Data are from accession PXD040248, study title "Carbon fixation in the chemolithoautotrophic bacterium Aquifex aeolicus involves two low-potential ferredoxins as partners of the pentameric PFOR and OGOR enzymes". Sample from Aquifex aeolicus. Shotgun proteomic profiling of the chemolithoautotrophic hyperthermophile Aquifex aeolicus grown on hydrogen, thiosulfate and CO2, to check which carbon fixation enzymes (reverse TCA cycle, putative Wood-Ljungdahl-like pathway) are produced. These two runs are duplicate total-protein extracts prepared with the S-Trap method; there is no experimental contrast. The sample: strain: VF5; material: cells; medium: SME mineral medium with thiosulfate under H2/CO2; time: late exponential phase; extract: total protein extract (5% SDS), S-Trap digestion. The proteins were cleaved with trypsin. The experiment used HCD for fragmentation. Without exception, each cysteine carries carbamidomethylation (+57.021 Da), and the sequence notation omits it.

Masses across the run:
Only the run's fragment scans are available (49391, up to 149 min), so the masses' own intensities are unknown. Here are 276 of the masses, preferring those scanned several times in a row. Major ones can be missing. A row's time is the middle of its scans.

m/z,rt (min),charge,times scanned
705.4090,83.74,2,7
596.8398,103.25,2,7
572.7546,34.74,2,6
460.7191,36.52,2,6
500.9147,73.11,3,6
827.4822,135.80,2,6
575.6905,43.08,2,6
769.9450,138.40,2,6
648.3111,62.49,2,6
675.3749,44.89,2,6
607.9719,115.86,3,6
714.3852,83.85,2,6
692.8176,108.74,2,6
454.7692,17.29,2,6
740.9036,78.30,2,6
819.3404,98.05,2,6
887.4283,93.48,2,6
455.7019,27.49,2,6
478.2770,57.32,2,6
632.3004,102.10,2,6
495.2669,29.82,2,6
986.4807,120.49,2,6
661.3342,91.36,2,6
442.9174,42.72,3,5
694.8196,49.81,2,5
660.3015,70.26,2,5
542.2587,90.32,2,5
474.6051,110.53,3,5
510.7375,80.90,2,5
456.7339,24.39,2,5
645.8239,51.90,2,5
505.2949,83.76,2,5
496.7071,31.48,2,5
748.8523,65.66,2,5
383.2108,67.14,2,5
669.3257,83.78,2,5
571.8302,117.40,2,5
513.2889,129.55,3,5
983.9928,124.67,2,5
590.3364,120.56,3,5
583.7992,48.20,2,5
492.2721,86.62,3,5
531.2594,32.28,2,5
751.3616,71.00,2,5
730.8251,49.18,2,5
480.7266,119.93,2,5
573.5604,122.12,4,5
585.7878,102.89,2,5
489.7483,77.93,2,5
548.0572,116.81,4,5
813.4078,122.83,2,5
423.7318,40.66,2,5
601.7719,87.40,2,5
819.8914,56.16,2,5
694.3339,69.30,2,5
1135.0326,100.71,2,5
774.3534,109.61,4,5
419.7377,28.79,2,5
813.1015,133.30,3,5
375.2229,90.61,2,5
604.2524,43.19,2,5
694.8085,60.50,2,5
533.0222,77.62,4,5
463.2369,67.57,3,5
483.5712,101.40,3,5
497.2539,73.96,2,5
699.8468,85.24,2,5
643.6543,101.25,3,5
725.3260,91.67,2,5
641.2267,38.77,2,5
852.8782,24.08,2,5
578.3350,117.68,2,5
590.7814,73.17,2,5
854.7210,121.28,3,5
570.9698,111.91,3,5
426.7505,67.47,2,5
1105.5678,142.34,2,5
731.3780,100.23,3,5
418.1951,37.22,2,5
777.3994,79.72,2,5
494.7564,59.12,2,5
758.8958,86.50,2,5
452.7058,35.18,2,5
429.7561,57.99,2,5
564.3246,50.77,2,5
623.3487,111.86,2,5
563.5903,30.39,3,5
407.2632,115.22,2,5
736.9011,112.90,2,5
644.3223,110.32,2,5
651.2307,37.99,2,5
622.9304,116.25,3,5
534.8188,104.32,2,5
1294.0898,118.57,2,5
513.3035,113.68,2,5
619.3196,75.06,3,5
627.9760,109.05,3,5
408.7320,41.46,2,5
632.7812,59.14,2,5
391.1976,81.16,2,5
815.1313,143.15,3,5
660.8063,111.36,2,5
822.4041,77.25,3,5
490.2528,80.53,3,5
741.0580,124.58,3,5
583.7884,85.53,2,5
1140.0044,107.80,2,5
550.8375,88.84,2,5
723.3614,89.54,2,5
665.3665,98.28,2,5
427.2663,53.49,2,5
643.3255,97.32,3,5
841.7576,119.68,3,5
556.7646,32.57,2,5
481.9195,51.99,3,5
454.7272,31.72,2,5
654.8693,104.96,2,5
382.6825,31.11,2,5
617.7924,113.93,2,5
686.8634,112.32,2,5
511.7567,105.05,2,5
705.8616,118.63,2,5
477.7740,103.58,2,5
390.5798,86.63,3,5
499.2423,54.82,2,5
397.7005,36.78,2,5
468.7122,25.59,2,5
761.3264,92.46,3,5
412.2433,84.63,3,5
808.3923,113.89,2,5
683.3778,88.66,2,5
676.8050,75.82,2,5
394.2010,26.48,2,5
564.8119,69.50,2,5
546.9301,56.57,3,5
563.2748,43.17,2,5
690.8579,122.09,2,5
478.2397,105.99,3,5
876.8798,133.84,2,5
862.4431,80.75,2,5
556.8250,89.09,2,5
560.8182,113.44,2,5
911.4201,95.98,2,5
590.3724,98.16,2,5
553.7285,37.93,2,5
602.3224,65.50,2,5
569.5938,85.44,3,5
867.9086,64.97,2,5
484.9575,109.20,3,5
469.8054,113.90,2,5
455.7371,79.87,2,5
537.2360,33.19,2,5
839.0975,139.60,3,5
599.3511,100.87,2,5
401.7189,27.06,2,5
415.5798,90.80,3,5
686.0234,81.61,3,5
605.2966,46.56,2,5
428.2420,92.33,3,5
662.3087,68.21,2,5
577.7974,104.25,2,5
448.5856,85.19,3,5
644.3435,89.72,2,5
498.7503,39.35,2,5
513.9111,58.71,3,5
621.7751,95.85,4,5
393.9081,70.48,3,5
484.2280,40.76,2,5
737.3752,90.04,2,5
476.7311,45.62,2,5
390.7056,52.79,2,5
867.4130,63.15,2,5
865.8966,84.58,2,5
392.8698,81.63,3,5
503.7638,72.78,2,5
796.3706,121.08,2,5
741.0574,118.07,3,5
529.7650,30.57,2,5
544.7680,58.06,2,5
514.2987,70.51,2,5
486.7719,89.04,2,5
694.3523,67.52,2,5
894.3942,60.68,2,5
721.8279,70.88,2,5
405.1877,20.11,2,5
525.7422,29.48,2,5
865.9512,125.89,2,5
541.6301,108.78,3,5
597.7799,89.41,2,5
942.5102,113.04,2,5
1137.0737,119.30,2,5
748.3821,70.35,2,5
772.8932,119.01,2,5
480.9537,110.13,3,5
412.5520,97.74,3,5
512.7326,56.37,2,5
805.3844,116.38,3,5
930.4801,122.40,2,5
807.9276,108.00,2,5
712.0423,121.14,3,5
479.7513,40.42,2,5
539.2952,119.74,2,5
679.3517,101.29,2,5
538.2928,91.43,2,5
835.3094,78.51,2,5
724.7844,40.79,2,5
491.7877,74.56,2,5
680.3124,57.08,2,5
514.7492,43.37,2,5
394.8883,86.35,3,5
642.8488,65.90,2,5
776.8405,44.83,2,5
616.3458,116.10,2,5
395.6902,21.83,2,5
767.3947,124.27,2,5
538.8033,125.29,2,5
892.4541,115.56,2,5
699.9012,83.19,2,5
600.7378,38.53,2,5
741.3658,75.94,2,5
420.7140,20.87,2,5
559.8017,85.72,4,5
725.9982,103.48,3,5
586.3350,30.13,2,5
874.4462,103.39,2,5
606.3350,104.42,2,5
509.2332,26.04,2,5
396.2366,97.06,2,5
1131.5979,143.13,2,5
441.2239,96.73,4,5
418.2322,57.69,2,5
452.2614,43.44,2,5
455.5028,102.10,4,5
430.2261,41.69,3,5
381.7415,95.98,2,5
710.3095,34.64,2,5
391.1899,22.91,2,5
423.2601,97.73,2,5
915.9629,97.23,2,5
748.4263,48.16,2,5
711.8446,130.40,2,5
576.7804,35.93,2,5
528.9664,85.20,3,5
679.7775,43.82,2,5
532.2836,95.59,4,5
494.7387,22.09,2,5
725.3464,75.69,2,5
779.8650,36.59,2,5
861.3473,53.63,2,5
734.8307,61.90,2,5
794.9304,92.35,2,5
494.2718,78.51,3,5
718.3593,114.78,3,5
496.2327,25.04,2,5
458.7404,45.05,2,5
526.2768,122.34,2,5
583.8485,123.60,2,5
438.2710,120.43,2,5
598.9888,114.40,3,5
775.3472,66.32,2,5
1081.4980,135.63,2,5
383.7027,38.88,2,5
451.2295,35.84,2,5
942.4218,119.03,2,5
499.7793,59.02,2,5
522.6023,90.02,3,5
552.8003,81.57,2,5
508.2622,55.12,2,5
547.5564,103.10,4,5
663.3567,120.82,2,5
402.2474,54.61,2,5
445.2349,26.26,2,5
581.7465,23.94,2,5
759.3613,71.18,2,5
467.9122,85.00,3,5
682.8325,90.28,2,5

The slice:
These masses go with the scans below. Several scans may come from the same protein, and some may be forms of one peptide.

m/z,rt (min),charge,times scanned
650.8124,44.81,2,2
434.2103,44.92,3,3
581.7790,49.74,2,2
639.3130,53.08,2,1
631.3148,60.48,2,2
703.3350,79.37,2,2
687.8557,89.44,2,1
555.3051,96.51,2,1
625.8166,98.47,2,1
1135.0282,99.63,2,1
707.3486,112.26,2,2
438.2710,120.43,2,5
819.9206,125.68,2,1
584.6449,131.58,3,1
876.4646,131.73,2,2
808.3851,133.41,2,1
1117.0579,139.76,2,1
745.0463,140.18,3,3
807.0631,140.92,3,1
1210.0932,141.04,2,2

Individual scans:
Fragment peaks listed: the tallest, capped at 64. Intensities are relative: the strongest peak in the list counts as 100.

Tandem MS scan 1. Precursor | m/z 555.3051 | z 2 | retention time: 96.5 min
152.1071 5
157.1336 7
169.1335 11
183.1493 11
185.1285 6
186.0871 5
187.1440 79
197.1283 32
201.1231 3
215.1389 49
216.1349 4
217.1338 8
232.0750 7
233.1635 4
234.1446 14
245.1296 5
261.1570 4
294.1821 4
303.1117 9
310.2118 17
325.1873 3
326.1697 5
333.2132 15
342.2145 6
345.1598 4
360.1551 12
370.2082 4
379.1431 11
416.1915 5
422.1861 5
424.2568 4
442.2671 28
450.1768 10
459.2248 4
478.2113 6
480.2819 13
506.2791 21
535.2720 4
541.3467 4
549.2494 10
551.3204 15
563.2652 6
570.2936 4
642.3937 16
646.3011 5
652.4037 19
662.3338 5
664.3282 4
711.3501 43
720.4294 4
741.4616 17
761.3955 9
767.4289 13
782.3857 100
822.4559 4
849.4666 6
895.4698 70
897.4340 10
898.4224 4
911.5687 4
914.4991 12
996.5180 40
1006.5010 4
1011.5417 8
Fragment annotation: 157.1336 internal IA-CO, 185.1285 internal IA, 187.1440 a2, 197.1283 b2-H2O, 215.1389 b2, 216.1349 y2-H2O, 232.0750 internal AC, 234.1446 y2, 303.1117 internal ACA, 310.2118 b3-H2O, 333.2132 y3, 345.1598 internal IAC, 379.1431 internal CAF, 450.1768 internal ACAF, 478.2113 internal CAFV, 480.2819 y4, 551.3204 y5, 711.3501 y6, 782.3857 y7, 895.4698 y8, 996.5180 y9
Sequences that fit:
  ITIACAFVSK	99%
Protein: Probable S-adenosylmethionine synthase (mat, O67275)

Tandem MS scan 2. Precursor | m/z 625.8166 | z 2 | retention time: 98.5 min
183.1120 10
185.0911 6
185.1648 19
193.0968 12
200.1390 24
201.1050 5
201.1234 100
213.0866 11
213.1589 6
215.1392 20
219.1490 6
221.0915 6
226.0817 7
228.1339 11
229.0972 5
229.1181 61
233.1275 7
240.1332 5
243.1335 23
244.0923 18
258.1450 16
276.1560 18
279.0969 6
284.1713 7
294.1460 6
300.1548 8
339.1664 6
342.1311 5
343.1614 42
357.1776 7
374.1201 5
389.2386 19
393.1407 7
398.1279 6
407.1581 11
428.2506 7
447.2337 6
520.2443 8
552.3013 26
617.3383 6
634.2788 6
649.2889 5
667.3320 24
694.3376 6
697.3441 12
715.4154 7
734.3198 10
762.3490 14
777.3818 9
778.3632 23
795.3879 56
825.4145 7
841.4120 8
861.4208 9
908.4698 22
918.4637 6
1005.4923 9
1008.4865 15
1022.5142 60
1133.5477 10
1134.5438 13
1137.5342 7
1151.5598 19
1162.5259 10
Fragment annotation: 200.1390 internal NI-CO, 201.1234 a2, 215.1392 internal LE-CO, 226.0817 internal EN-H2O, 228.1339 internal NI, 229.1181 b2, 243.1335 internal LE, 244.0923 internal EN, 258.1450 y2-H2O, 276.1560 y2, 279.0969 internal DY, 339.1664 internal ENI-H2O, 343.1614 b3, 357.1776 internal ENI, 389.2386 y3, 407.1581 internal QDY, 552.3013 y4, 667.3320 y5, 777.3818 y6-H2O, 778.3632 y6-NH3, 795.3879 y6, 908.4698 y7, 1005.4923 y8-NH3, 1022.5142 y8, 1133.5477 y9-H2O, 1134.5438 y9-NH3, 1151.5598 y9
Sequences that fit:
  VENIQDYLEK	99%
Protein: Probable S-adenosylmethionine synthase (mat, O67275)

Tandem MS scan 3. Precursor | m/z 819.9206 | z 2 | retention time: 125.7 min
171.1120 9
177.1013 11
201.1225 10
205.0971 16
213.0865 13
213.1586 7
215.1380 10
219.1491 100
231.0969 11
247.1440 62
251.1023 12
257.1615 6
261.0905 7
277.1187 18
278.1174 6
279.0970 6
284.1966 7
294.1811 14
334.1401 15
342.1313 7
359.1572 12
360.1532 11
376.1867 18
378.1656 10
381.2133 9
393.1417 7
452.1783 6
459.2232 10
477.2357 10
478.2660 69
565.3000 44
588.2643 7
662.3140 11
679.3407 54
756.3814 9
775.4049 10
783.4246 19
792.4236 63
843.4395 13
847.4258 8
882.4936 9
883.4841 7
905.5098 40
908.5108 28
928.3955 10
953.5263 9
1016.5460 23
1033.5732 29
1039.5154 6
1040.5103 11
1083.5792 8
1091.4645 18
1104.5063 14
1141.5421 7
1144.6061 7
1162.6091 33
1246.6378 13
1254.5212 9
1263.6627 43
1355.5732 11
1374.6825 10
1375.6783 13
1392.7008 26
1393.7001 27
Fragment annotation: 213.0865 internal ET-H2O, 219.1491 a2, 231.0969 internal ET, 247.1440 b2, 277.1187 internal FE, 294.1811 y2, 359.1572 internal TEQ, 360.1532 internal FET-H2O, 376.1867 b3, 378.1656 internal FET, 381.2133 y3, 459.2232 b4-H2O, 477.2357 b4, 478.2660 y4, 565.3000 y5, 588.2643 b5-H2O, 662.3140 y6-NH3, 679.3407 y6, 775.4049 y7-NH3, 792.4236 y7, 847.4258 b7, 905.5098 y8, 1016.5460 y9-NH3, 1033.5732 y9, 1144.6061 y10-H2O, 1162.6091 y10, 1246.6378 y11-NH3, 1263.6627 y11, 1374.6825 y12-H2O, 1375.6783 y12-NH3, 1392.7008 y12, 1393.7001 y12 isotope
Sequences that fit:
  VFETEQLLNSPSFK	99%
Protein: Probable S-adenosylmethionine synthase (mat, O67275)

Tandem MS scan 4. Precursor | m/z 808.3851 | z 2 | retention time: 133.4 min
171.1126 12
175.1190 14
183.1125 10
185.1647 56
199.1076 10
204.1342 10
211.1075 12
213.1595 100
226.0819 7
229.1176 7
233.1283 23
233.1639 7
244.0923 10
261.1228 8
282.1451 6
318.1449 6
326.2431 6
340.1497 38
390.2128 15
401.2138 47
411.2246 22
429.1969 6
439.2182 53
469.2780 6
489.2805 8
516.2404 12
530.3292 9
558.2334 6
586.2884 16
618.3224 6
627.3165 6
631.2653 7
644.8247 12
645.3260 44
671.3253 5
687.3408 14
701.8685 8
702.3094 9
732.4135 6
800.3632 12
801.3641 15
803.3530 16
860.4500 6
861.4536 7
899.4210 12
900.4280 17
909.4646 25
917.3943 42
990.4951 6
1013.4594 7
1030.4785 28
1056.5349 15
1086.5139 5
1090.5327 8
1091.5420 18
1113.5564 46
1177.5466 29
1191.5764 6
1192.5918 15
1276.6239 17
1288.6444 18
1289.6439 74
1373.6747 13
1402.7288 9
Fragment annotation: 175.1190 y1, 183.1125 a2, 211.1075 b2, 340.1497 b3, 401.2138 y3, 411.2246 a4, 439.2182 b4, 516.2404 y4, 586.2884 b5, 631.2653 y5, 702.3094 y6, 803.3530 y7, 917.3943 y8, 1013.4594 y9-NH3, 1030.4785 y9, 1177.5466 y10, 1276.6239 y11
Sequences that fit:
  [-17.0265]-QVEVFINTADDPER	99%
Protein: Probable S-adenosylmethionine synthase (mat, O67275)
Likely co-fragmented peptide: IVIPTTEELEVWGK (2+), giving 204.1342 y2, 213.1595 b2, 326.2431 b3, 390.2128 y3, 489.2805 y4, 618.3224 y5, 860.4500 y7, 1090.5327 y9, 1288.6444 y11

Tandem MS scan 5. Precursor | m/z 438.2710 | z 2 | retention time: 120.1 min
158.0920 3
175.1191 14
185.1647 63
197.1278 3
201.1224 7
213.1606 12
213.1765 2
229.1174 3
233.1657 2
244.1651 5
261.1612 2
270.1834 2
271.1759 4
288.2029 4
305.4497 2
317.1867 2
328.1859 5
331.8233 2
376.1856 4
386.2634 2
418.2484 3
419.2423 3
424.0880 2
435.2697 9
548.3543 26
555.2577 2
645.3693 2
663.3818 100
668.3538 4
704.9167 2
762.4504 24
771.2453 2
Fragment annotation: 158.0920 y1-NH3, 175.1191 y1, 185.1647 a2, 201.1224 internal DL-CO, 213.1606 b2, 229.1174 internal DL, 233.1657 internal LF-CO, 261.1612 internal LF, 271.1759 y2-NH3, 288.2029 y2, 328.1859 b3, 376.1856 internal DLF, 418.2484 y3-NH3, 435.2697 y3, 548.3543 y4, 645.3693 y5-H2O, 663.3818 y5, 762.4504 y6
Sequences that fit:
  LVDLFLR	99%
Protein: Probable S-adenosylmethionine synthase (mat, O67275)

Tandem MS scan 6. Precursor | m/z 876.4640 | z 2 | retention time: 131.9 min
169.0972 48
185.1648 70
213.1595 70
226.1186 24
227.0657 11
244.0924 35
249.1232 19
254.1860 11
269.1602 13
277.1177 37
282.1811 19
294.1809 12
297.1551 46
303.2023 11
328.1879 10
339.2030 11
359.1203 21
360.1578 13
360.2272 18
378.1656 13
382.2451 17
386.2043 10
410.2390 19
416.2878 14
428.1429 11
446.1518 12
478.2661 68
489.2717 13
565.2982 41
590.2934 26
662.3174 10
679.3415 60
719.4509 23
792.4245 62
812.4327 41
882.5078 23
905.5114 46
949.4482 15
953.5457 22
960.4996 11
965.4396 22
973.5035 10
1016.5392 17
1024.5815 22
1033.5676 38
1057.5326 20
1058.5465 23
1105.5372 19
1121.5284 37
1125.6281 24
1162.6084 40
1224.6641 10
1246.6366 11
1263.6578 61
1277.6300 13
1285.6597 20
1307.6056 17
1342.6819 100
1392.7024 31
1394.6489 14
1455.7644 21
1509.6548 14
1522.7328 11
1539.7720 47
Relative to scan 3, this peptide measures about 113.09 Da heavier. Recurring here: that scan's y5, y6, y7, y8, y9, y10, y11 and y12. Moved by the same mass: scan 3's b2 to 360.2272 (b3 here), b3 to 489.2717 (b4 here), b7 to 960.4996 (b8 here).
Fragment annotation: 185.1648 a2, 213.1595 b2, 249.1232 internal FE-CO, 277.1177 internal FE, 294.1809 y2, 360.1578 internal FET-H2O, 360.2272 b3, 378.1656 internal FET, 478.2661 y4, 489.2717 b4, 565.2982 y5, 662.3174 y6-NH3, 679.3415 y6, 792.4245 y7, 905.5114 y8, 960.4996 b8, 1016.5392 y9-NH3, 1033.5676 y9, 1162.6084 y10, 1246.6366 y11-NH3, 1263.6578 y11, 1392.7024 y12, 1522.7328 y13-NH3, 1539.7720 y13
Sequences that fit:
  IVFETEQLLNSPSFK	99%
Protein: Probable S-adenosylmethionine synthase (mat, O67275)
Likely co-fragmented peptide: DQDSWGVDLM[+15.9949]WEQK (2+), giving 244.0924 b2, 359.1203 b3, 446.1518 b4, 590.2934 y4, 965.4396 y7, 1121.5284 y9, 1307.6056 y10, 1394.6489 y11

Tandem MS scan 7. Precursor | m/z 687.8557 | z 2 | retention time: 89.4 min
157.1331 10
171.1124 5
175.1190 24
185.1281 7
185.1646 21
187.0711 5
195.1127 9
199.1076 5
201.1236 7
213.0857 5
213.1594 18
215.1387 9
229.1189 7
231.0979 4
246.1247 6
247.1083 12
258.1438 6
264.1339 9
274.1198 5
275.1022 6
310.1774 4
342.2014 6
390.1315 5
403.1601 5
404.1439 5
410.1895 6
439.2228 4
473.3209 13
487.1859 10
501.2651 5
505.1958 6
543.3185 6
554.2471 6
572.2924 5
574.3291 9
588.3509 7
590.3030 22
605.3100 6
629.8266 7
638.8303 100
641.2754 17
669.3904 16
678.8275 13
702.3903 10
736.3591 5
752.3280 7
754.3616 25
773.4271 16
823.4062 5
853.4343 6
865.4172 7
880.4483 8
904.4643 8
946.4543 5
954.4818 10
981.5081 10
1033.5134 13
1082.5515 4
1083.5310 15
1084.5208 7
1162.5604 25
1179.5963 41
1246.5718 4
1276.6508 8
Fragment annotation: 175.1190 y1, 185.1646 a2, 213.1594 b2, 342.2014 b3, 390.1315 internal EEM, 574.3291 y5, 702.3903 y6, 773.4271 y7, 904.4643 y8, 1033.5134 y9, 1162.5604 y10
Sequences that fit:
  IVEEMAQGLTQR	99%
Protein: Probable S-adenosylmethionine synthase (mat, O67275)

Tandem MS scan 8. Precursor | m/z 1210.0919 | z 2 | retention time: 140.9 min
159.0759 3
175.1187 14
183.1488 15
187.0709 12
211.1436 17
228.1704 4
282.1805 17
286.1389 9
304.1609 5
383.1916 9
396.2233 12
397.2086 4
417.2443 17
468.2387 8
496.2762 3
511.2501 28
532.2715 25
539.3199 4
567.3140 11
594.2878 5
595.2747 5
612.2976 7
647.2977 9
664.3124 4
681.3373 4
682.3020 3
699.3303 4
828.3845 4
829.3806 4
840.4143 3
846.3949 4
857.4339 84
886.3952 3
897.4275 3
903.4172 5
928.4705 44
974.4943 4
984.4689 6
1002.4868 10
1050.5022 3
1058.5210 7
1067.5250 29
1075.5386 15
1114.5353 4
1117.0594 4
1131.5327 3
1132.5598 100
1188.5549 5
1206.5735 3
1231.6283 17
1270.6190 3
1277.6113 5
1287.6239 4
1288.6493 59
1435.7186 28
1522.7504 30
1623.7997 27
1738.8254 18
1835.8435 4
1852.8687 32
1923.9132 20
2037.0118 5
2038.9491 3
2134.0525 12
Fragment annotation: 159.0759 a2, 175.1187 y1, 183.1488 internal PL-CO, 187.0709 b2, 211.1436 internal PL, 282.1805 internal PLA, 286.1389 b3, 304.1609 y2, 383.1916 b4, 396.2233 internal PLAN, 397.2086 internal APLD, 417.2443 y3, 496.2762 b5, 511.2501 internal PLAND, 532.2715 y4, 539.3199 a6, 567.3140 b6, 612.2976 internal PLANDT, 647.2977 y5, 840.4143 y7-NH3, 857.4339 y7, 897.4275 b9, 928.4705 y8, 984.4689 b10, 1058.5210 y9-NH3, 1067.5250 y20^2, 1075.5386 y9, 1117.0594 y21^2, 1131.5327 b11, 1132.5598 y10, 1188.5549 b12, 1231.6283 y11, 1287.6239 b13, 1288.6493 y12, 1435.7186 y13, 1522.7504 y14, 1623.7997 y15, 1738.8254 y16, 1835.8435 y17-NH3, 1852.8687 y17, 1923.9132 y18, 2134.0525 y20
Sequences that fit:
  GEVPLANDTSFGVGFAPLDDLER	99%
Protein: Probable S-adenosylmethionine synthase (mat, O67275)

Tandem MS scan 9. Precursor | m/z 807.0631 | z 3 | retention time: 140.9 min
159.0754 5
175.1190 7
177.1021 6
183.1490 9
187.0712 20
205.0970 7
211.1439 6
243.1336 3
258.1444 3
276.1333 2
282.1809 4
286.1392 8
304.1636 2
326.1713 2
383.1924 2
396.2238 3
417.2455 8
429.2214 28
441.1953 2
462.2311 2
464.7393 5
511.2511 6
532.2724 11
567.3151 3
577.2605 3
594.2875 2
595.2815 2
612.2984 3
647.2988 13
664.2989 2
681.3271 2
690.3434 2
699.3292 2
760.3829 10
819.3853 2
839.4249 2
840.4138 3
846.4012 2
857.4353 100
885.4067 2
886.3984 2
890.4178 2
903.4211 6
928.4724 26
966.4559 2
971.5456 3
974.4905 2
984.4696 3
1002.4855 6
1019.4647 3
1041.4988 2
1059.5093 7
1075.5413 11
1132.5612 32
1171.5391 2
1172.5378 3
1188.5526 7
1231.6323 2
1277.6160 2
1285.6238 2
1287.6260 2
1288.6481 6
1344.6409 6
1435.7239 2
The same neutral mass as scan 8, in a different charge state and at about the same time. Shared peaks include that scan's y5, y7, y8, y9, y10, y11, y12 and y13.
Fragment annotation: 159.0754 a2, 175.1190 y1, 177.1021 internal FG-CO, 183.1490 internal PL-CO, 187.0712 b2, 205.0970 internal FG, 211.1439 internal PL, 243.1336 internal LE, 258.1444 a3, 276.1333 internal GFA, 282.1809 internal PLA, 286.1392 b3, 304.1636 y2, 326.1713 internal EVP, 383.1924 b4, 396.2238 internal PLAN, 417.2455 y3, 429.2214 y7^2, 441.1953 internal PLDD, 464.7393 y8^2, 511.2511 internal PLAND, 532.2724 y4, 567.3151 b6, 612.2984 internal PLANDT, 647.2988 y5, 760.3829 y6, 839.4249 y7-H2O, 840.4138 y7-NH3, 857.4353 y7, 928.4724 y8, 966.4559 b10-H2O, 984.4696 b10, 1075.5413 y9, 1132.5612 y10, 1188.5526 b12, 1231.6323 y11, 1287.6260 b13, 1288.6481 y12, 1344.6409 b14, 1435.7239 y13
Sequences that fit:
  GEVPLANDTSFGVGFAPLDDLER	99%
Protein: Probable S-adenosylmethionine synthase (mat, O67275)

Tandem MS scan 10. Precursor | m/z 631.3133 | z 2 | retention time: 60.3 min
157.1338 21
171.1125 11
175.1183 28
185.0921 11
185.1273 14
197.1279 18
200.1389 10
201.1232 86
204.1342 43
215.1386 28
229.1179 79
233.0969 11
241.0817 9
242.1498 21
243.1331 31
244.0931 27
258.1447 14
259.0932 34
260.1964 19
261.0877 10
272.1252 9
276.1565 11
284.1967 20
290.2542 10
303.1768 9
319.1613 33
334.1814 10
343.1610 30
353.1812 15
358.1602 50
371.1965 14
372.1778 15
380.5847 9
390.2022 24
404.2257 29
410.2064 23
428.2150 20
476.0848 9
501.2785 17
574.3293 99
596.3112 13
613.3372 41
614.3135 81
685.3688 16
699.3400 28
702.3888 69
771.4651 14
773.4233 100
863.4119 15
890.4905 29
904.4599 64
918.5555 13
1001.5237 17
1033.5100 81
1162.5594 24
Against scan 7, this peptide measures about 113.08 Da lighter. Shared peaks include scan 7's y1, y5, y6, y7, y8, y9 and y10. Moved by the same mass: that scan's b3 to 229.1179 (b2 here).
Fragment annotation: 171.1125 internal GL, 175.1183 y1, 197.1279 internal LT-H2O, 201.1232 a2, 215.1386 internal LT, 229.1179 b2, 233.0969 internal EM-CO, 241.0817 internal EE-H2O, 259.0932 internal EE, 261.0877 internal EM, 303.1768 y2, 358.1602 b3, 404.2257 y3, 574.3293 y5, 685.3688 y6-NH3, 702.3888 y6, 773.4233 y7, 904.4599 y8, 1033.5100 y9, 1162.5594 y10
Sequences that fit:
  VEEMAQGLTQR	99%
Protein: Probable S-adenosylmethionine synthase (mat, O67275)

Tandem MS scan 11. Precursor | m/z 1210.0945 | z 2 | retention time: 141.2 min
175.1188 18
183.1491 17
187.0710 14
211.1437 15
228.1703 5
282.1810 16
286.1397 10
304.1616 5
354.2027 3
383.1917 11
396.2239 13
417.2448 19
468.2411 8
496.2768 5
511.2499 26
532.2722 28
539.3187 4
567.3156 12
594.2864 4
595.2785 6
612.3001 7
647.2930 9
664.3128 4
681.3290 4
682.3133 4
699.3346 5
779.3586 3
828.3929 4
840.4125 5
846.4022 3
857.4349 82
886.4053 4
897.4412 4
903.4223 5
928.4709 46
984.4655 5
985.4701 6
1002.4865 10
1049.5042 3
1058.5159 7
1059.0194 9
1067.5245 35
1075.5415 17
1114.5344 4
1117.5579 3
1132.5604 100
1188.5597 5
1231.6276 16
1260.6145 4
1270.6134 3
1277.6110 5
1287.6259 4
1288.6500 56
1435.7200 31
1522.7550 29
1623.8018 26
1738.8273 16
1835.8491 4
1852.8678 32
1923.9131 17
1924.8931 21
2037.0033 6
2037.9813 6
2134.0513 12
The same precursor as scan 8 and at about the same time. Recurring here: that scan's y13, y14, y15, y16, y17, y18, y20 and y20^2.
Fragment annotation: 175.1188 y1, 183.1491 internal PL-CO, 187.0710 b2, 211.1437 internal PL, 282.1810 internal PLA, 286.1397 b3, 304.1616 y2, 383.1917 b4, 396.2239 internal PLAN, 417.2448 y3, 496.2768 b5, 511.2499 internal PLAND, 532.2722 y4, 539.3187 a6, 567.3156 b6, 612.3001 internal PLANDT, 647.2930 y5, 779.3586 b8-NH3, 840.4125 y7-NH3, 857.4349 y7, 928.4709 y8, 984.4655 b10, 1058.5159 y9-NH3, 1059.0194 y20-NH3^2, 1067.5245 y20^2, 1075.5415 y9, 1132.5604 y10, 1188.5597 b12, 1231.6276 y11, 1287.6259 b13, 1288.6500 y12, 1435.7200 y13, 1522.7550 y14, 1623.8018 y15, 1738.8273 y16, 1835.8491 y17-NH3, 1852.8678 y17, 1923.9131 y18, 2037.0033 y19, 2134.0513 y20
Sequences that fit:
  GEVPLANDTSFGVGFAPLDDLER	99%
Protein: Probable S-adenosylmethionine synthase (mat, O67275)

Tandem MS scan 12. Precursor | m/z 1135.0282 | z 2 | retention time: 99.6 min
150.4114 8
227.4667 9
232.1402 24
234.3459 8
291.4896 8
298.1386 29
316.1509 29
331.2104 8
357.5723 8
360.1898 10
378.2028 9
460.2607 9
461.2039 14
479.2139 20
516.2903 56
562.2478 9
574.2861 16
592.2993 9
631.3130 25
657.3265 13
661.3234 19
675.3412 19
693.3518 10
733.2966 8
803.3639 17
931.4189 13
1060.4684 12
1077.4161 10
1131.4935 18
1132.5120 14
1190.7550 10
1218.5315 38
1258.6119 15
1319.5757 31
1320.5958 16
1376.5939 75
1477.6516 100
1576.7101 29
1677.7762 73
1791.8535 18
Fragment annotation: 232.1402 y2, 298.1386 b3-H2O, 316.1509 b3, 331.2104 y3, 360.1898 internal YIT-H2O, 378.2028 internal YIT, 461.2039 b4-H2O, 479.2139 b4, 516.2903 y5, 574.2861 b5-H2O, 592.2993 b5, 631.3130 y6, 675.3412 b6-H2O, 693.3518 b6, 803.3639 y8, 931.4189 y9, 1060.4684 y10, 1131.4935 y11, 1218.5315 y12, 1319.5757 y13, 1376.5939 y14, 1477.6516 y15, 1576.7101 y16, 1677.7762 y17
Sequences that fit:
  ESVYITVTGTSAEQGDDGQVGR	99%
Protein: Probable S-adenosylmethionine synthase (mat, O67275)

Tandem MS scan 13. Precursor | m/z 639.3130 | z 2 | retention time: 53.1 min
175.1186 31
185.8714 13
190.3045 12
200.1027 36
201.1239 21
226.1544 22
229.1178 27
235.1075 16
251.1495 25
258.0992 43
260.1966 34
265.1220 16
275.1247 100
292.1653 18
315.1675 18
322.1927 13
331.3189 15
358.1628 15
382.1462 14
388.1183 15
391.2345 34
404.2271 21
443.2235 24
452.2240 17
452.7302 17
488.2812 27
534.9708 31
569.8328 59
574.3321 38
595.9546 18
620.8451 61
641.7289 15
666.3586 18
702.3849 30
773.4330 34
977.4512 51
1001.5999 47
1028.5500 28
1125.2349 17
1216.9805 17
Compared with scan 10, this peptide measures about 16.00 Da heavier. The peaks in common include that scan's b2, b3, y1, y3, y5, y6 and y7.
Fragment annotation: 175.1186 y1, 201.1239 a2, 229.1178 b2, 358.1628 b3, 404.2271 y3, 452.2240 y8-NH3^2, 452.7302 y8-NH3^2 isotope, 574.3321 y5, 702.3849 y6, 773.4330 y7
Sequences that fit:
  VEEM[+15.9949]AQGLTQR	99%
Protein: Probable S-adenosylmethionine synthase (mat, O67275)

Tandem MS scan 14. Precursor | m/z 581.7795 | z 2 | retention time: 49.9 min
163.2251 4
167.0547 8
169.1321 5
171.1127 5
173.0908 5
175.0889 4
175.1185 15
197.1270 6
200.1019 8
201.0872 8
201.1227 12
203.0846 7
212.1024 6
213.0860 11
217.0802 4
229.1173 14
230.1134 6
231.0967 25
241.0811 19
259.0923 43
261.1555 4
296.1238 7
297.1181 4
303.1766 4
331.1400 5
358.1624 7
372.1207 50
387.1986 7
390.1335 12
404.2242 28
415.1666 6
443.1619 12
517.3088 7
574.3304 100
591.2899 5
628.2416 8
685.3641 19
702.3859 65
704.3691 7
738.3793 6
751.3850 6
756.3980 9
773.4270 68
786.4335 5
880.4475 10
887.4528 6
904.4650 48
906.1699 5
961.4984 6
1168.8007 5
Against scan 10, this peptide measures about 99.07 Da lighter. Shared peaks include that scan's y1, y2, y3, y5, y6, y7 and y8. Moved by the same mass: scan 10's b3 to 259.0923 (b2 here).
Fragment annotation: 171.1127 internal GL, 175.0889 internal MA-CO, 175.1185 y1, 200.1019 internal AQ, 203.0846 internal MA, 212.1024 internal TQ-H2O, 230.1134 internal TQ, 231.0967 a2, 241.0811 b2-H2O, 259.0923 b2, 303.1766 y2, 331.1400 internal MAQ, 372.1207 b3-H2O, 387.1986 y3-NH3, 390.1335 b3, 404.2242 y3, 443.1619 b4-H2O, 517.3088 y4, 574.3304 y5, 628.2416 b6-H2O, 685.3641 y6-NH3, 702.3859 y6, 756.3980 y7-NH3, 773.4270 y7, 904.4650 y8
Sequences that fit:
  EEMAQGLTQR	99%
Protein: Probable S-adenosylmethionine synthase (mat, O67275)

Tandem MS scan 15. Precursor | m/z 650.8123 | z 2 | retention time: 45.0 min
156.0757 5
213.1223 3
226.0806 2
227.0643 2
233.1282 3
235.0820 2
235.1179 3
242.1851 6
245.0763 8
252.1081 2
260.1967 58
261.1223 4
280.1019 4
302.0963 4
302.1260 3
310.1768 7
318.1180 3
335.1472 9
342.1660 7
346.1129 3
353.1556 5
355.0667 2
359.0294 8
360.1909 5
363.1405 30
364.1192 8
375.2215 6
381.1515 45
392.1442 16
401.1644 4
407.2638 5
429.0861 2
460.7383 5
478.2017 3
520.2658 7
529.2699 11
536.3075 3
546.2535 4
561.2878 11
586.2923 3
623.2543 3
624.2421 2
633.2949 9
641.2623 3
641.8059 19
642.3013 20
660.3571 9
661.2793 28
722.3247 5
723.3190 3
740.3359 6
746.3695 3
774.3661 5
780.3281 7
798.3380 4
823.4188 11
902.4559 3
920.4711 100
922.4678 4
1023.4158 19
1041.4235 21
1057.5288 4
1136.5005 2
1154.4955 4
Fragment annotation: 226.0806 b2-H2O, 227.0643 b2-NH3, 233.1282 internal PY-CO, 235.1179 internal HP, 242.1851 y2-H2O, 245.0763 internal ED, 252.1081 internal NH, 260.1967 y2, 261.1223 internal PY, 302.0963 internal GED, 353.1556 a3, 360.1909 internal PYV, 363.1405 b3-H2O, 364.1192 b3-NH3, 375.2215 y3, 381.1515 b3, 401.1644 internal VGED, 460.7383 y8^2, 478.2017 b4, 520.2658 y9-H2O^2, 529.2699 y9^2, 546.2535 internal PYVGE, 561.2878 y5, 586.2923 y10^2, 623.2543 b5-H2O, 624.2421 b5-NH3, 641.2623 b5, 641.8059 precursor-H2O^2, 642.3013 precursor-NH3^2, 660.3571 y6, 661.2793 internal PYVGED, 722.3247 b6-H2O, 723.3190 b6-NH3, 740.3359 b6, 780.3281 b7-NH3, 823.4188 y7, 902.4559 y8-H2O, 920.4711 y8, 1023.4158 b9-H2O, 1041.4235 b9, 1057.5288 y9, 1136.5005 b10-H2O, 1154.4955 b10
Sequences that fit:
  ENHPYVGEDIK	99%
Protein: Probable S-adenosylmethionine synthase (mat, O67275)

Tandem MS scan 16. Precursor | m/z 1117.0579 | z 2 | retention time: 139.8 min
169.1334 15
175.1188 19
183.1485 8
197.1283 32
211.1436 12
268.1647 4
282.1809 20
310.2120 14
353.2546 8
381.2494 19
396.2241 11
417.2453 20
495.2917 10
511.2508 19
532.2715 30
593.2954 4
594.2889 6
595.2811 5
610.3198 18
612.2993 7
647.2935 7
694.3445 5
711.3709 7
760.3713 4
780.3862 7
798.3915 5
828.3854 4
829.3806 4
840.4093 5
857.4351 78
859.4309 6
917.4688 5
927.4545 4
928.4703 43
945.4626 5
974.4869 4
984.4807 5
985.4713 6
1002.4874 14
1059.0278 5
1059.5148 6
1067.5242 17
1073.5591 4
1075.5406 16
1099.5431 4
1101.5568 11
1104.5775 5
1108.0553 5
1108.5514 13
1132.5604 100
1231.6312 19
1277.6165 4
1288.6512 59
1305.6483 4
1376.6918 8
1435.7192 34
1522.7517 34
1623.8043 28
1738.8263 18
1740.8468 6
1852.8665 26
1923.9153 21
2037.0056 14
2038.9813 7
Compared with scan 9, the neutral mass is about 186.07 Da lighter. Recurring here: scan 9's y5, y7, y8, y9, y10, y11, y12 and y13. Moved by the same mass: that scan's b4 to 197.1283 (b2 here), b6 to 381.2494 (b4 here), b10 to 798.3915 (b8 here), b12 to 1002.4874 (b10 here), b13 to 1101.5568 (b11 here).
Fragment annotation: 169.1334 a2, 175.1188 y1, 183.1485 internal PL-CO, 197.1283 b2, 211.1436 internal PL, 282.1809 internal PLA, 310.2120 b3, 353.2546 a4, 381.2494 b4, 396.2241 internal PLAN, 417.2453 y3, 495.2917 b5, 511.2508 internal PLAND, 532.2715 y4, 593.2954 b6-NH3, 610.3198 b6, 612.2993 internal PLANDT, 647.2935 y5, 694.3445 b7-NH3, 711.3709 b7, 780.3862 b8-H2O, 798.3915 b8, 840.4093 y7-NH3, 857.4351 y7, 917.4688 a9, 927.4545 b9-H2O, 928.4703 y8, 945.4626 b9, 974.4869 a10, 984.4807 b10-H2O, 1002.4874 b10, 1067.5242 y20^2, 1073.5591 a11, 1075.5406 y9, 1101.5568 b11, 1108.0553 precursor-H2O^2, 1108.5514 precursor-NH3^2, 1132.5604 y10, 1231.6312 y11, 1288.6512 y12, 1305.6483 b13, 1376.6918 b14, 1435.7192 y13, 1522.7517 y14, 1623.8043 y15, 1738.8263 y16, 1852.8665 y17, 1923.9153 y18, 2037.0056 y19
Sequences that fit:
  VPLANDTSFGVGFAPLDDLER	99%
Protein: Probable S-adenosylmethionine synthase (mat, O67275)

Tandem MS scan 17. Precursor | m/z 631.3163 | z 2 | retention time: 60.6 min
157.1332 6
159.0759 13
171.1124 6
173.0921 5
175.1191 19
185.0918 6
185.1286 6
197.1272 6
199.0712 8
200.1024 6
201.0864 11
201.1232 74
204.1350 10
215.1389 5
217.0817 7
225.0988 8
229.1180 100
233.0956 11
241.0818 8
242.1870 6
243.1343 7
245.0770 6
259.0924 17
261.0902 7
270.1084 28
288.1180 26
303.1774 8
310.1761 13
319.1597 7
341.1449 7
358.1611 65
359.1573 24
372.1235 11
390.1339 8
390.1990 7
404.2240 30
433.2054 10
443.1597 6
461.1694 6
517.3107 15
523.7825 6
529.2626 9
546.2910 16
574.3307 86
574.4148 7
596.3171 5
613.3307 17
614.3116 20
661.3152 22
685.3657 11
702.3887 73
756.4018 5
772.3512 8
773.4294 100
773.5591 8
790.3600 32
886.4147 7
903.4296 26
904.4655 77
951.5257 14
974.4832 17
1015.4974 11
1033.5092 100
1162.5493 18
The same precursor as scan 10 and at about the same time. Recurring here: scan 10's y2, y3, y5, y6, y7, y8, y9 and y10.
Fragment annotation: 171.1124 internal GL, 175.1191 y1, 197.1272 internal LT-H2O, 200.1024 internal AQ, 201.1232 a2, 215.1389 internal LT, 229.1180 b2, 233.0956 internal EM-CO, 241.0818 internal EE-H2O, 259.0924 internal EE, 261.0902 internal EM, 303.1774 y2, 358.1611 b3, 372.1235 internal EEM-H2O, 390.1339 internal EEM, 404.2240 y3, 461.1694 internal EEMA, 517.3107 y4, 574.3307 y5, 685.3657 y6-NH3, 702.3887 y6, 756.4018 y7-NH3, 773.4294 y7, 904.4655 y8, 1015.4974 y9-H2O, 1033.5092 y9, 1162.5493 y10
Sequences that fit:
  VEEMAQGLTQR	99%
Protein: Probable S-adenosylmethionine synthase (mat, O67275)

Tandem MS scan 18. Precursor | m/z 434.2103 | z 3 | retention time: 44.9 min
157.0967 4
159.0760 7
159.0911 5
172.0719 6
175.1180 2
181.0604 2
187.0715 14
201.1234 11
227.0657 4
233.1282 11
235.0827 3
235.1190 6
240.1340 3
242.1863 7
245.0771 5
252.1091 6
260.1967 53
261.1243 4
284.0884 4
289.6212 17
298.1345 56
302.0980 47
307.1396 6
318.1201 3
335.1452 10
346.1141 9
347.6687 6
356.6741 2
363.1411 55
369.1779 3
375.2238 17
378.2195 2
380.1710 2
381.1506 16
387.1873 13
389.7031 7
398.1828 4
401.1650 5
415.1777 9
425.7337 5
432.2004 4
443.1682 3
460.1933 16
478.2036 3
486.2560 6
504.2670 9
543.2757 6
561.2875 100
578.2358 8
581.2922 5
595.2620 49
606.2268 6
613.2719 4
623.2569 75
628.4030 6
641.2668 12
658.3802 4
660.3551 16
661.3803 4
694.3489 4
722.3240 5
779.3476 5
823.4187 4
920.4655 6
Same neutral mass as scan 15, at another charge and at about the same time. Shared peaks include scan 15's b4, b5, y2, y3, y5, y6, y7 and y8.
Fragment annotation: 157.0967 internal VG, 159.0760 internal GE-CO, 187.0715 internal GE, 227.0657 b2-NH3, 233.1282 internal PY-CO, 235.1190 internal HP, 242.1863 y2-H2O, 245.0771 internal ED, 252.1091 internal NH, 260.1967 y2, 261.1243 internal PY, 284.0884 internal GED-H2O, 302.0980 internal GED, 363.1411 b3-H2O, 375.2238 y3, 381.1506 b3, 398.1828 internal HPY, 401.1650 internal VGED, 460.1933 b4-H2O, 478.2036 b4, 486.2560 y4-H2O, 504.2670 y4, 543.2757 y5-H2O, 561.2875 y5, 613.2719 a5, 623.2569 b5-H2O, 641.2668 b5, 660.3551 y6, 722.3240 b6-H2O, 779.3476 b7-H2O, 823.4187 y7, 920.4655 y8
Sequences that fit:
  ENHPYVGEDIK	99%
Protein: Probable S-adenosylmethionine synthase (mat, O67275)

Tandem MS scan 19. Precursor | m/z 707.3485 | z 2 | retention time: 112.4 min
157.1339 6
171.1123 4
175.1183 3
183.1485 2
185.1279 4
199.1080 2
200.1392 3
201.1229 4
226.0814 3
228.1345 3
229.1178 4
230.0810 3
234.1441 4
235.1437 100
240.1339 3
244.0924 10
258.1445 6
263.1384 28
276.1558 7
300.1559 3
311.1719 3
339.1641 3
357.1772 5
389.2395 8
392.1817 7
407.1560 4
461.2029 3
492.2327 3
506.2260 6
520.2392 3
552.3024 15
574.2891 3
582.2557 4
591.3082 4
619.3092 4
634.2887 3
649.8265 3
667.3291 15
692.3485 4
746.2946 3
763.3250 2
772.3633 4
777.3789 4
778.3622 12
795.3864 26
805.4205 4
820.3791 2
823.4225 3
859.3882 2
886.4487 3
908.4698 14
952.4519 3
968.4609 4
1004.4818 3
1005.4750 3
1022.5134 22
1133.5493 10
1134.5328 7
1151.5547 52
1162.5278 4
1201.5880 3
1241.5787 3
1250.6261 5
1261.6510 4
Against scan 2, this peptide measures about 163.06 Da heavier. The peaks in common include that scan's y2, y3, y4, y5, y6, y7, y8 and y9. Shifted by that mass: scan 2's b2 to 392.1817 (b3 here), b3 to 506.2260 (b4 here).
Fragment annotation: 200.1392 internal NI-CO, 201.1229 internal VE-CO, 226.0814 internal EN-H2O, 228.1345 internal NI, 229.1178 internal VE, 235.1437 a2, 244.0924 internal EN, 258.1445 y2-H2O, 263.1384 b2, 276.1558 y2, 339.1641 internal ENI-H2O, 357.1772 internal ENI, 389.2395 y3, 392.1817 b3, 407.1560 internal QDY, 506.2260 b4, 520.2392 internal IQDY, 552.3024 y4, 619.3092 b5, 667.3291 y5, 777.3789 y6-H2O, 778.3622 y6-NH3, 795.3864 y6, 908.4698 y7, 1022.5134 y8, 1133.5493 y9-H2O, 1134.5328 y9-NH3, 1151.5547 y9, 1250.6261 y10
Sequences that fit:
  YVENIQDYLEK	99%
Protein: Probable S-adenosylmethionine synthase (mat, O67275)

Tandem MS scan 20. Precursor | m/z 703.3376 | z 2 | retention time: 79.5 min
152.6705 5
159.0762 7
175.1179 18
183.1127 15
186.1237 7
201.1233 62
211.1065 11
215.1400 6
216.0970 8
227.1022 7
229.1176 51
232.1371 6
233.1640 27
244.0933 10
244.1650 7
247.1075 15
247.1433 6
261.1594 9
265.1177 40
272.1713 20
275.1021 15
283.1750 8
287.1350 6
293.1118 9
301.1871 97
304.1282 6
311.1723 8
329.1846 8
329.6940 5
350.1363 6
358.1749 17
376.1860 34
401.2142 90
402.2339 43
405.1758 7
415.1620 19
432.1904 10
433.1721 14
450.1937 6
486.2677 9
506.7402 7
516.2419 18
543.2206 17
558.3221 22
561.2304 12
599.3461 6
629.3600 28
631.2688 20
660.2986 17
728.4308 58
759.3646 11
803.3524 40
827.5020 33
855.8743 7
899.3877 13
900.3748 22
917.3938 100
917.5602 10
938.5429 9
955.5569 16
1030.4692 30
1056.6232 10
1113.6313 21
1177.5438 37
Relative to scan 4, the neutral mass is about 210.10 Da lighter. The peaks in common include that scan's y1, y3, y4, y5, y7, y8, y9 and y10. Moved by the same mass: that scan's b4 to 229.1176 (b2 here), b5 to 376.1860 (b3 here).
Fragment annotation: 175.1179 y1, 201.1233 a2, 211.1065 b2-H2O, 216.0970 internal NT, 227.1022 internal PE, 229.1176 b2, 233.1640 internal FI-CO, 247.1433 internal VF, 261.1594 internal FI, 287.1350 y2-NH3, 358.1749 b3-H2O, 376.1860 b3, 401.2142 y3, 450.1937 y8-H2O^2, 506.7402 y9-H2O^2, 516.2419 y4, 631.2688 y5, 803.3524 y7, 899.3877 y8-H2O, 900.3748 y8-NH3, 917.3938 y8, 1030.4692 y9, 1177.5438 y10
Sequences that fit:
  EVFINTADDPER	90%
Protein: Probable S-adenosylmethionine synthase (mat, O67275)

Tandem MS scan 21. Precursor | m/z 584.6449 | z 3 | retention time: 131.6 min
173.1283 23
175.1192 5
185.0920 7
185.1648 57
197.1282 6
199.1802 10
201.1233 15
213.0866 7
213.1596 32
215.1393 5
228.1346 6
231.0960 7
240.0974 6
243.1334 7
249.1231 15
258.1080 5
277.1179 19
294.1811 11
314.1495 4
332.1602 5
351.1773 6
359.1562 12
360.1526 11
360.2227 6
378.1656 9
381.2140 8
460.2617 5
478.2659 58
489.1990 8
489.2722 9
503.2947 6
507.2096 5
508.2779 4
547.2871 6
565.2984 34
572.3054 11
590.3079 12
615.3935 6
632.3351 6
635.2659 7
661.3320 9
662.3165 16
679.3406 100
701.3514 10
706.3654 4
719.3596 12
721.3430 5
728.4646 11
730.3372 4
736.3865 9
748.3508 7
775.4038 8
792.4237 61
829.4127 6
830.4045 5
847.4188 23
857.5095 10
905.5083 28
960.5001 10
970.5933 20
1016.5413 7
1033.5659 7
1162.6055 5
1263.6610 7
The same neutral mass as scan 6, at another charge and at about the same time. Recurring here: scan 6's y4, y5, y6, y7, y8, y9, y10 and y11.
Fragment annotation: 185.0920 internal SP, 185.1648 a2, 213.0866 internal ET-H2O, 213.1596 b2, 228.1346 internal LN, 231.0960 internal ET, 240.0974 internal EQ-H2O, 249.1231 internal FE-CO, 258.1080 internal EQ, 277.1179 internal FE, 294.1811 y2, 314.1495 internal PSF-H2O, 332.1602 internal PSF, 359.1562 internal TEQ, 360.1526 internal FET-H2O, 378.1656 internal FET, 381.2140 y3, 478.2659 y4, 489.2722 b4, 507.2096 internal FETE, 508.2779 y9-H2O^2, 547.2871 y5-H2O, 565.2984 y5, 572.3054 b5-H2O, 632.3351 y11^2, 661.3320 y6-H2O, 662.3165 y6-NH3, 679.3406 y6, 701.3514 b6-H2O, 719.3596 b6, 775.4038 y7-NH3, 792.4237 y7, 829.4127 b7-H2O, 847.4188 b7, 905.5083 y8, 960.5001 b8, 1016.5413 y9-NH3, 1033.5659 y9, 1162.6055 y10, 1263.6610 y11
Sequences that fit:
  IVFETEQLLNSPSFK	99%
Protein: Probable S-adenosylmethionine synthase (mat, O67275)

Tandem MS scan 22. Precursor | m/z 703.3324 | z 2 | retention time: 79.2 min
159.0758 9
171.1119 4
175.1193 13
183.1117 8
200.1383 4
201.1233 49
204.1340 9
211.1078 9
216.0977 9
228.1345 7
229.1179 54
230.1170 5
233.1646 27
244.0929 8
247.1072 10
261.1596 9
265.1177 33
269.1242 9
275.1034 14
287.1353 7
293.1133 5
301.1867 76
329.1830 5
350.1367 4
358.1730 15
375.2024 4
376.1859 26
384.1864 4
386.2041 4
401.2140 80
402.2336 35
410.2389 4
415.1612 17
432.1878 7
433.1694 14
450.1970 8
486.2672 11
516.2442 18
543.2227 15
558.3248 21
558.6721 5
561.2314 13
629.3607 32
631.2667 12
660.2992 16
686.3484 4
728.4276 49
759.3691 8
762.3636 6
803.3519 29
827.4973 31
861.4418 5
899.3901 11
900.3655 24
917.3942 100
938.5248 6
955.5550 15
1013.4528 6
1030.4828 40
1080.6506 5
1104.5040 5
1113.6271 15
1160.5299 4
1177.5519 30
Same precursor as scan 20 and at about the same time. Shared peaks include scan 20's y1, y3, y4, y5, y7, y8, y9 and y10.
Fragment annotation: 175.1193 y1, 200.1383 internal IN-CO, 201.1233 a2, 211.1078 b2-H2O, 216.0977 internal NT, 228.1345 internal IN, 229.1179 b2, 233.1646 internal FI-CO, 261.1596 internal FI, 287.1353 y2-NH3, 329.1830 internal INT, 358.1730 b3-H2O, 375.2024 internal FIN, 376.1859 b3, 384.1864 y3-NH3, 401.2140 y3, 450.1970 y8-H2O^2, 516.2442 y4, 631.2667 y5, 686.3484 b6-H2O, 803.3519 y7, 899.3901 y8-H2O, 900.3655 y8-NH3, 917.3942 y8, 1013.4528 y9-NH3, 1030.4828 y9, 1160.5299 y10-NH3, 1177.5519 y10
Sequences that fit:
  EVFINTADDPER	99%
Protein: Probable S-adenosylmethionine synthase (mat, O67275)

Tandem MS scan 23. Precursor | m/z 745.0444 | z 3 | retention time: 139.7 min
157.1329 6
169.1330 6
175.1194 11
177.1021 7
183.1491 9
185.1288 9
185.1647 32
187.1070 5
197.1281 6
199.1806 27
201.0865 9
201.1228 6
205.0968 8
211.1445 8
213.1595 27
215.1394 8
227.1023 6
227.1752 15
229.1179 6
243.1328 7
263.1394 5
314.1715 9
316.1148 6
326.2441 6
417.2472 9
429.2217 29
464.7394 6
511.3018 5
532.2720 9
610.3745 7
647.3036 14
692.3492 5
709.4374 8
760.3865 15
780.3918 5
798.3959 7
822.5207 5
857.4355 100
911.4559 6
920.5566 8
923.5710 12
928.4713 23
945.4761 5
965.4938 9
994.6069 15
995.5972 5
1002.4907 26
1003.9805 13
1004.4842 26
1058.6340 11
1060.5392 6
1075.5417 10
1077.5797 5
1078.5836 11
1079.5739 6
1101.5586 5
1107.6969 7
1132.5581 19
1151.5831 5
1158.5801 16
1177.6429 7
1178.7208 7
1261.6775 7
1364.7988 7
Same neutral mass as scan 16, in a different charge state and at about the same time. The peaks in common include scan 16's y1, y3, y4, y5, y7, y8, y9 and y10.
Fragment annotation: 157.1329 internal LA-CO, 169.1330 a2, 175.1194 y1, 177.1021 internal FG-CO, 183.1491 internal PL-CO, 185.1288 internal LA, 197.1281 b2, 201.1228 internal LD-CO, 205.0968 internal FG, 211.1445 internal PL, 215.1394 internal LE-CO, 229.1179 internal LD, 243.1328 internal LE, 417.2472 y3, 429.2217 y7^2, 464.7394 y8^2, 532.2720 y4, 647.3036 y5, 760.3865 y6, 780.3918 b8-H2O, 798.3959 b8, 857.4355 y7, 911.4559 y8-NH3, 928.4713 y8, 945.4761 b9, 1002.4907 b10, 1075.5417 y9, 1101.5586 b11, 1132.5581 y10, 1158.5801 b12
Sequences that fit:
  VPLANDTSFGVGFAPLDDLER	99%
Protein: Probable S-adenosylmethionine synthase (mat, O67275)

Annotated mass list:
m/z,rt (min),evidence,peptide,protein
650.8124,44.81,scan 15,ENHPYVGEDIK,mat
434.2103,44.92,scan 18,ENHPYVGEDIK,mat
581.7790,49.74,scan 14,EEMAQGLTQR,mat
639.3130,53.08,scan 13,VEEM[+15.9949]AQGLTQR,mat
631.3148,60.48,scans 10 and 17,VEEMAQGLTQR,mat
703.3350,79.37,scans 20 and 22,EVFINTADDPER,mat
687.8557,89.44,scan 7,IVEEMAQGLTQR,mat
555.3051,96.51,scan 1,ITIACAFVSK,mat
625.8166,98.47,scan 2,VENIQDYLEK,mat
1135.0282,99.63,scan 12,ESVYITVTGTSAEQGDDGQVGR,mat
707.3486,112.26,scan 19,YVENIQDYLEK,mat
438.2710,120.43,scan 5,LVDLFLR,mat
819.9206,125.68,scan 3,VFETEQLLNSPSFK,mat
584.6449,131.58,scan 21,IVFETEQLLNSPSFK,mat
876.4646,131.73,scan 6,IVFETEQLLNSPSFK,mat
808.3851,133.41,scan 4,[-17.0265]-QVEVFINTADDPER,mat
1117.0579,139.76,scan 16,VPLANDTSFGVGFAPLDDLER,mat
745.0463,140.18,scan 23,VPLANDTSFGVGFAPLDDLER,mat
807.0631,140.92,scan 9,GEVPLANDTSFGVGFAPLDDLER,mat
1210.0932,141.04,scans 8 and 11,GEVPLANDTSFGVGFAPLDDLER,mat

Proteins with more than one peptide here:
- Scans 1, 2, 3, 4, 5, 6, 7, 8, 9, 10, 11, 12, 13, 14, 15, 16, 17, 18, 19, 20, 21, 22 and 23: 15 peptides of Probable S-adenosylmethionine synthase (mat, O67275). These scans cover residues 141-147, 152-200, 212-232 and 239-286 of its 400 residues.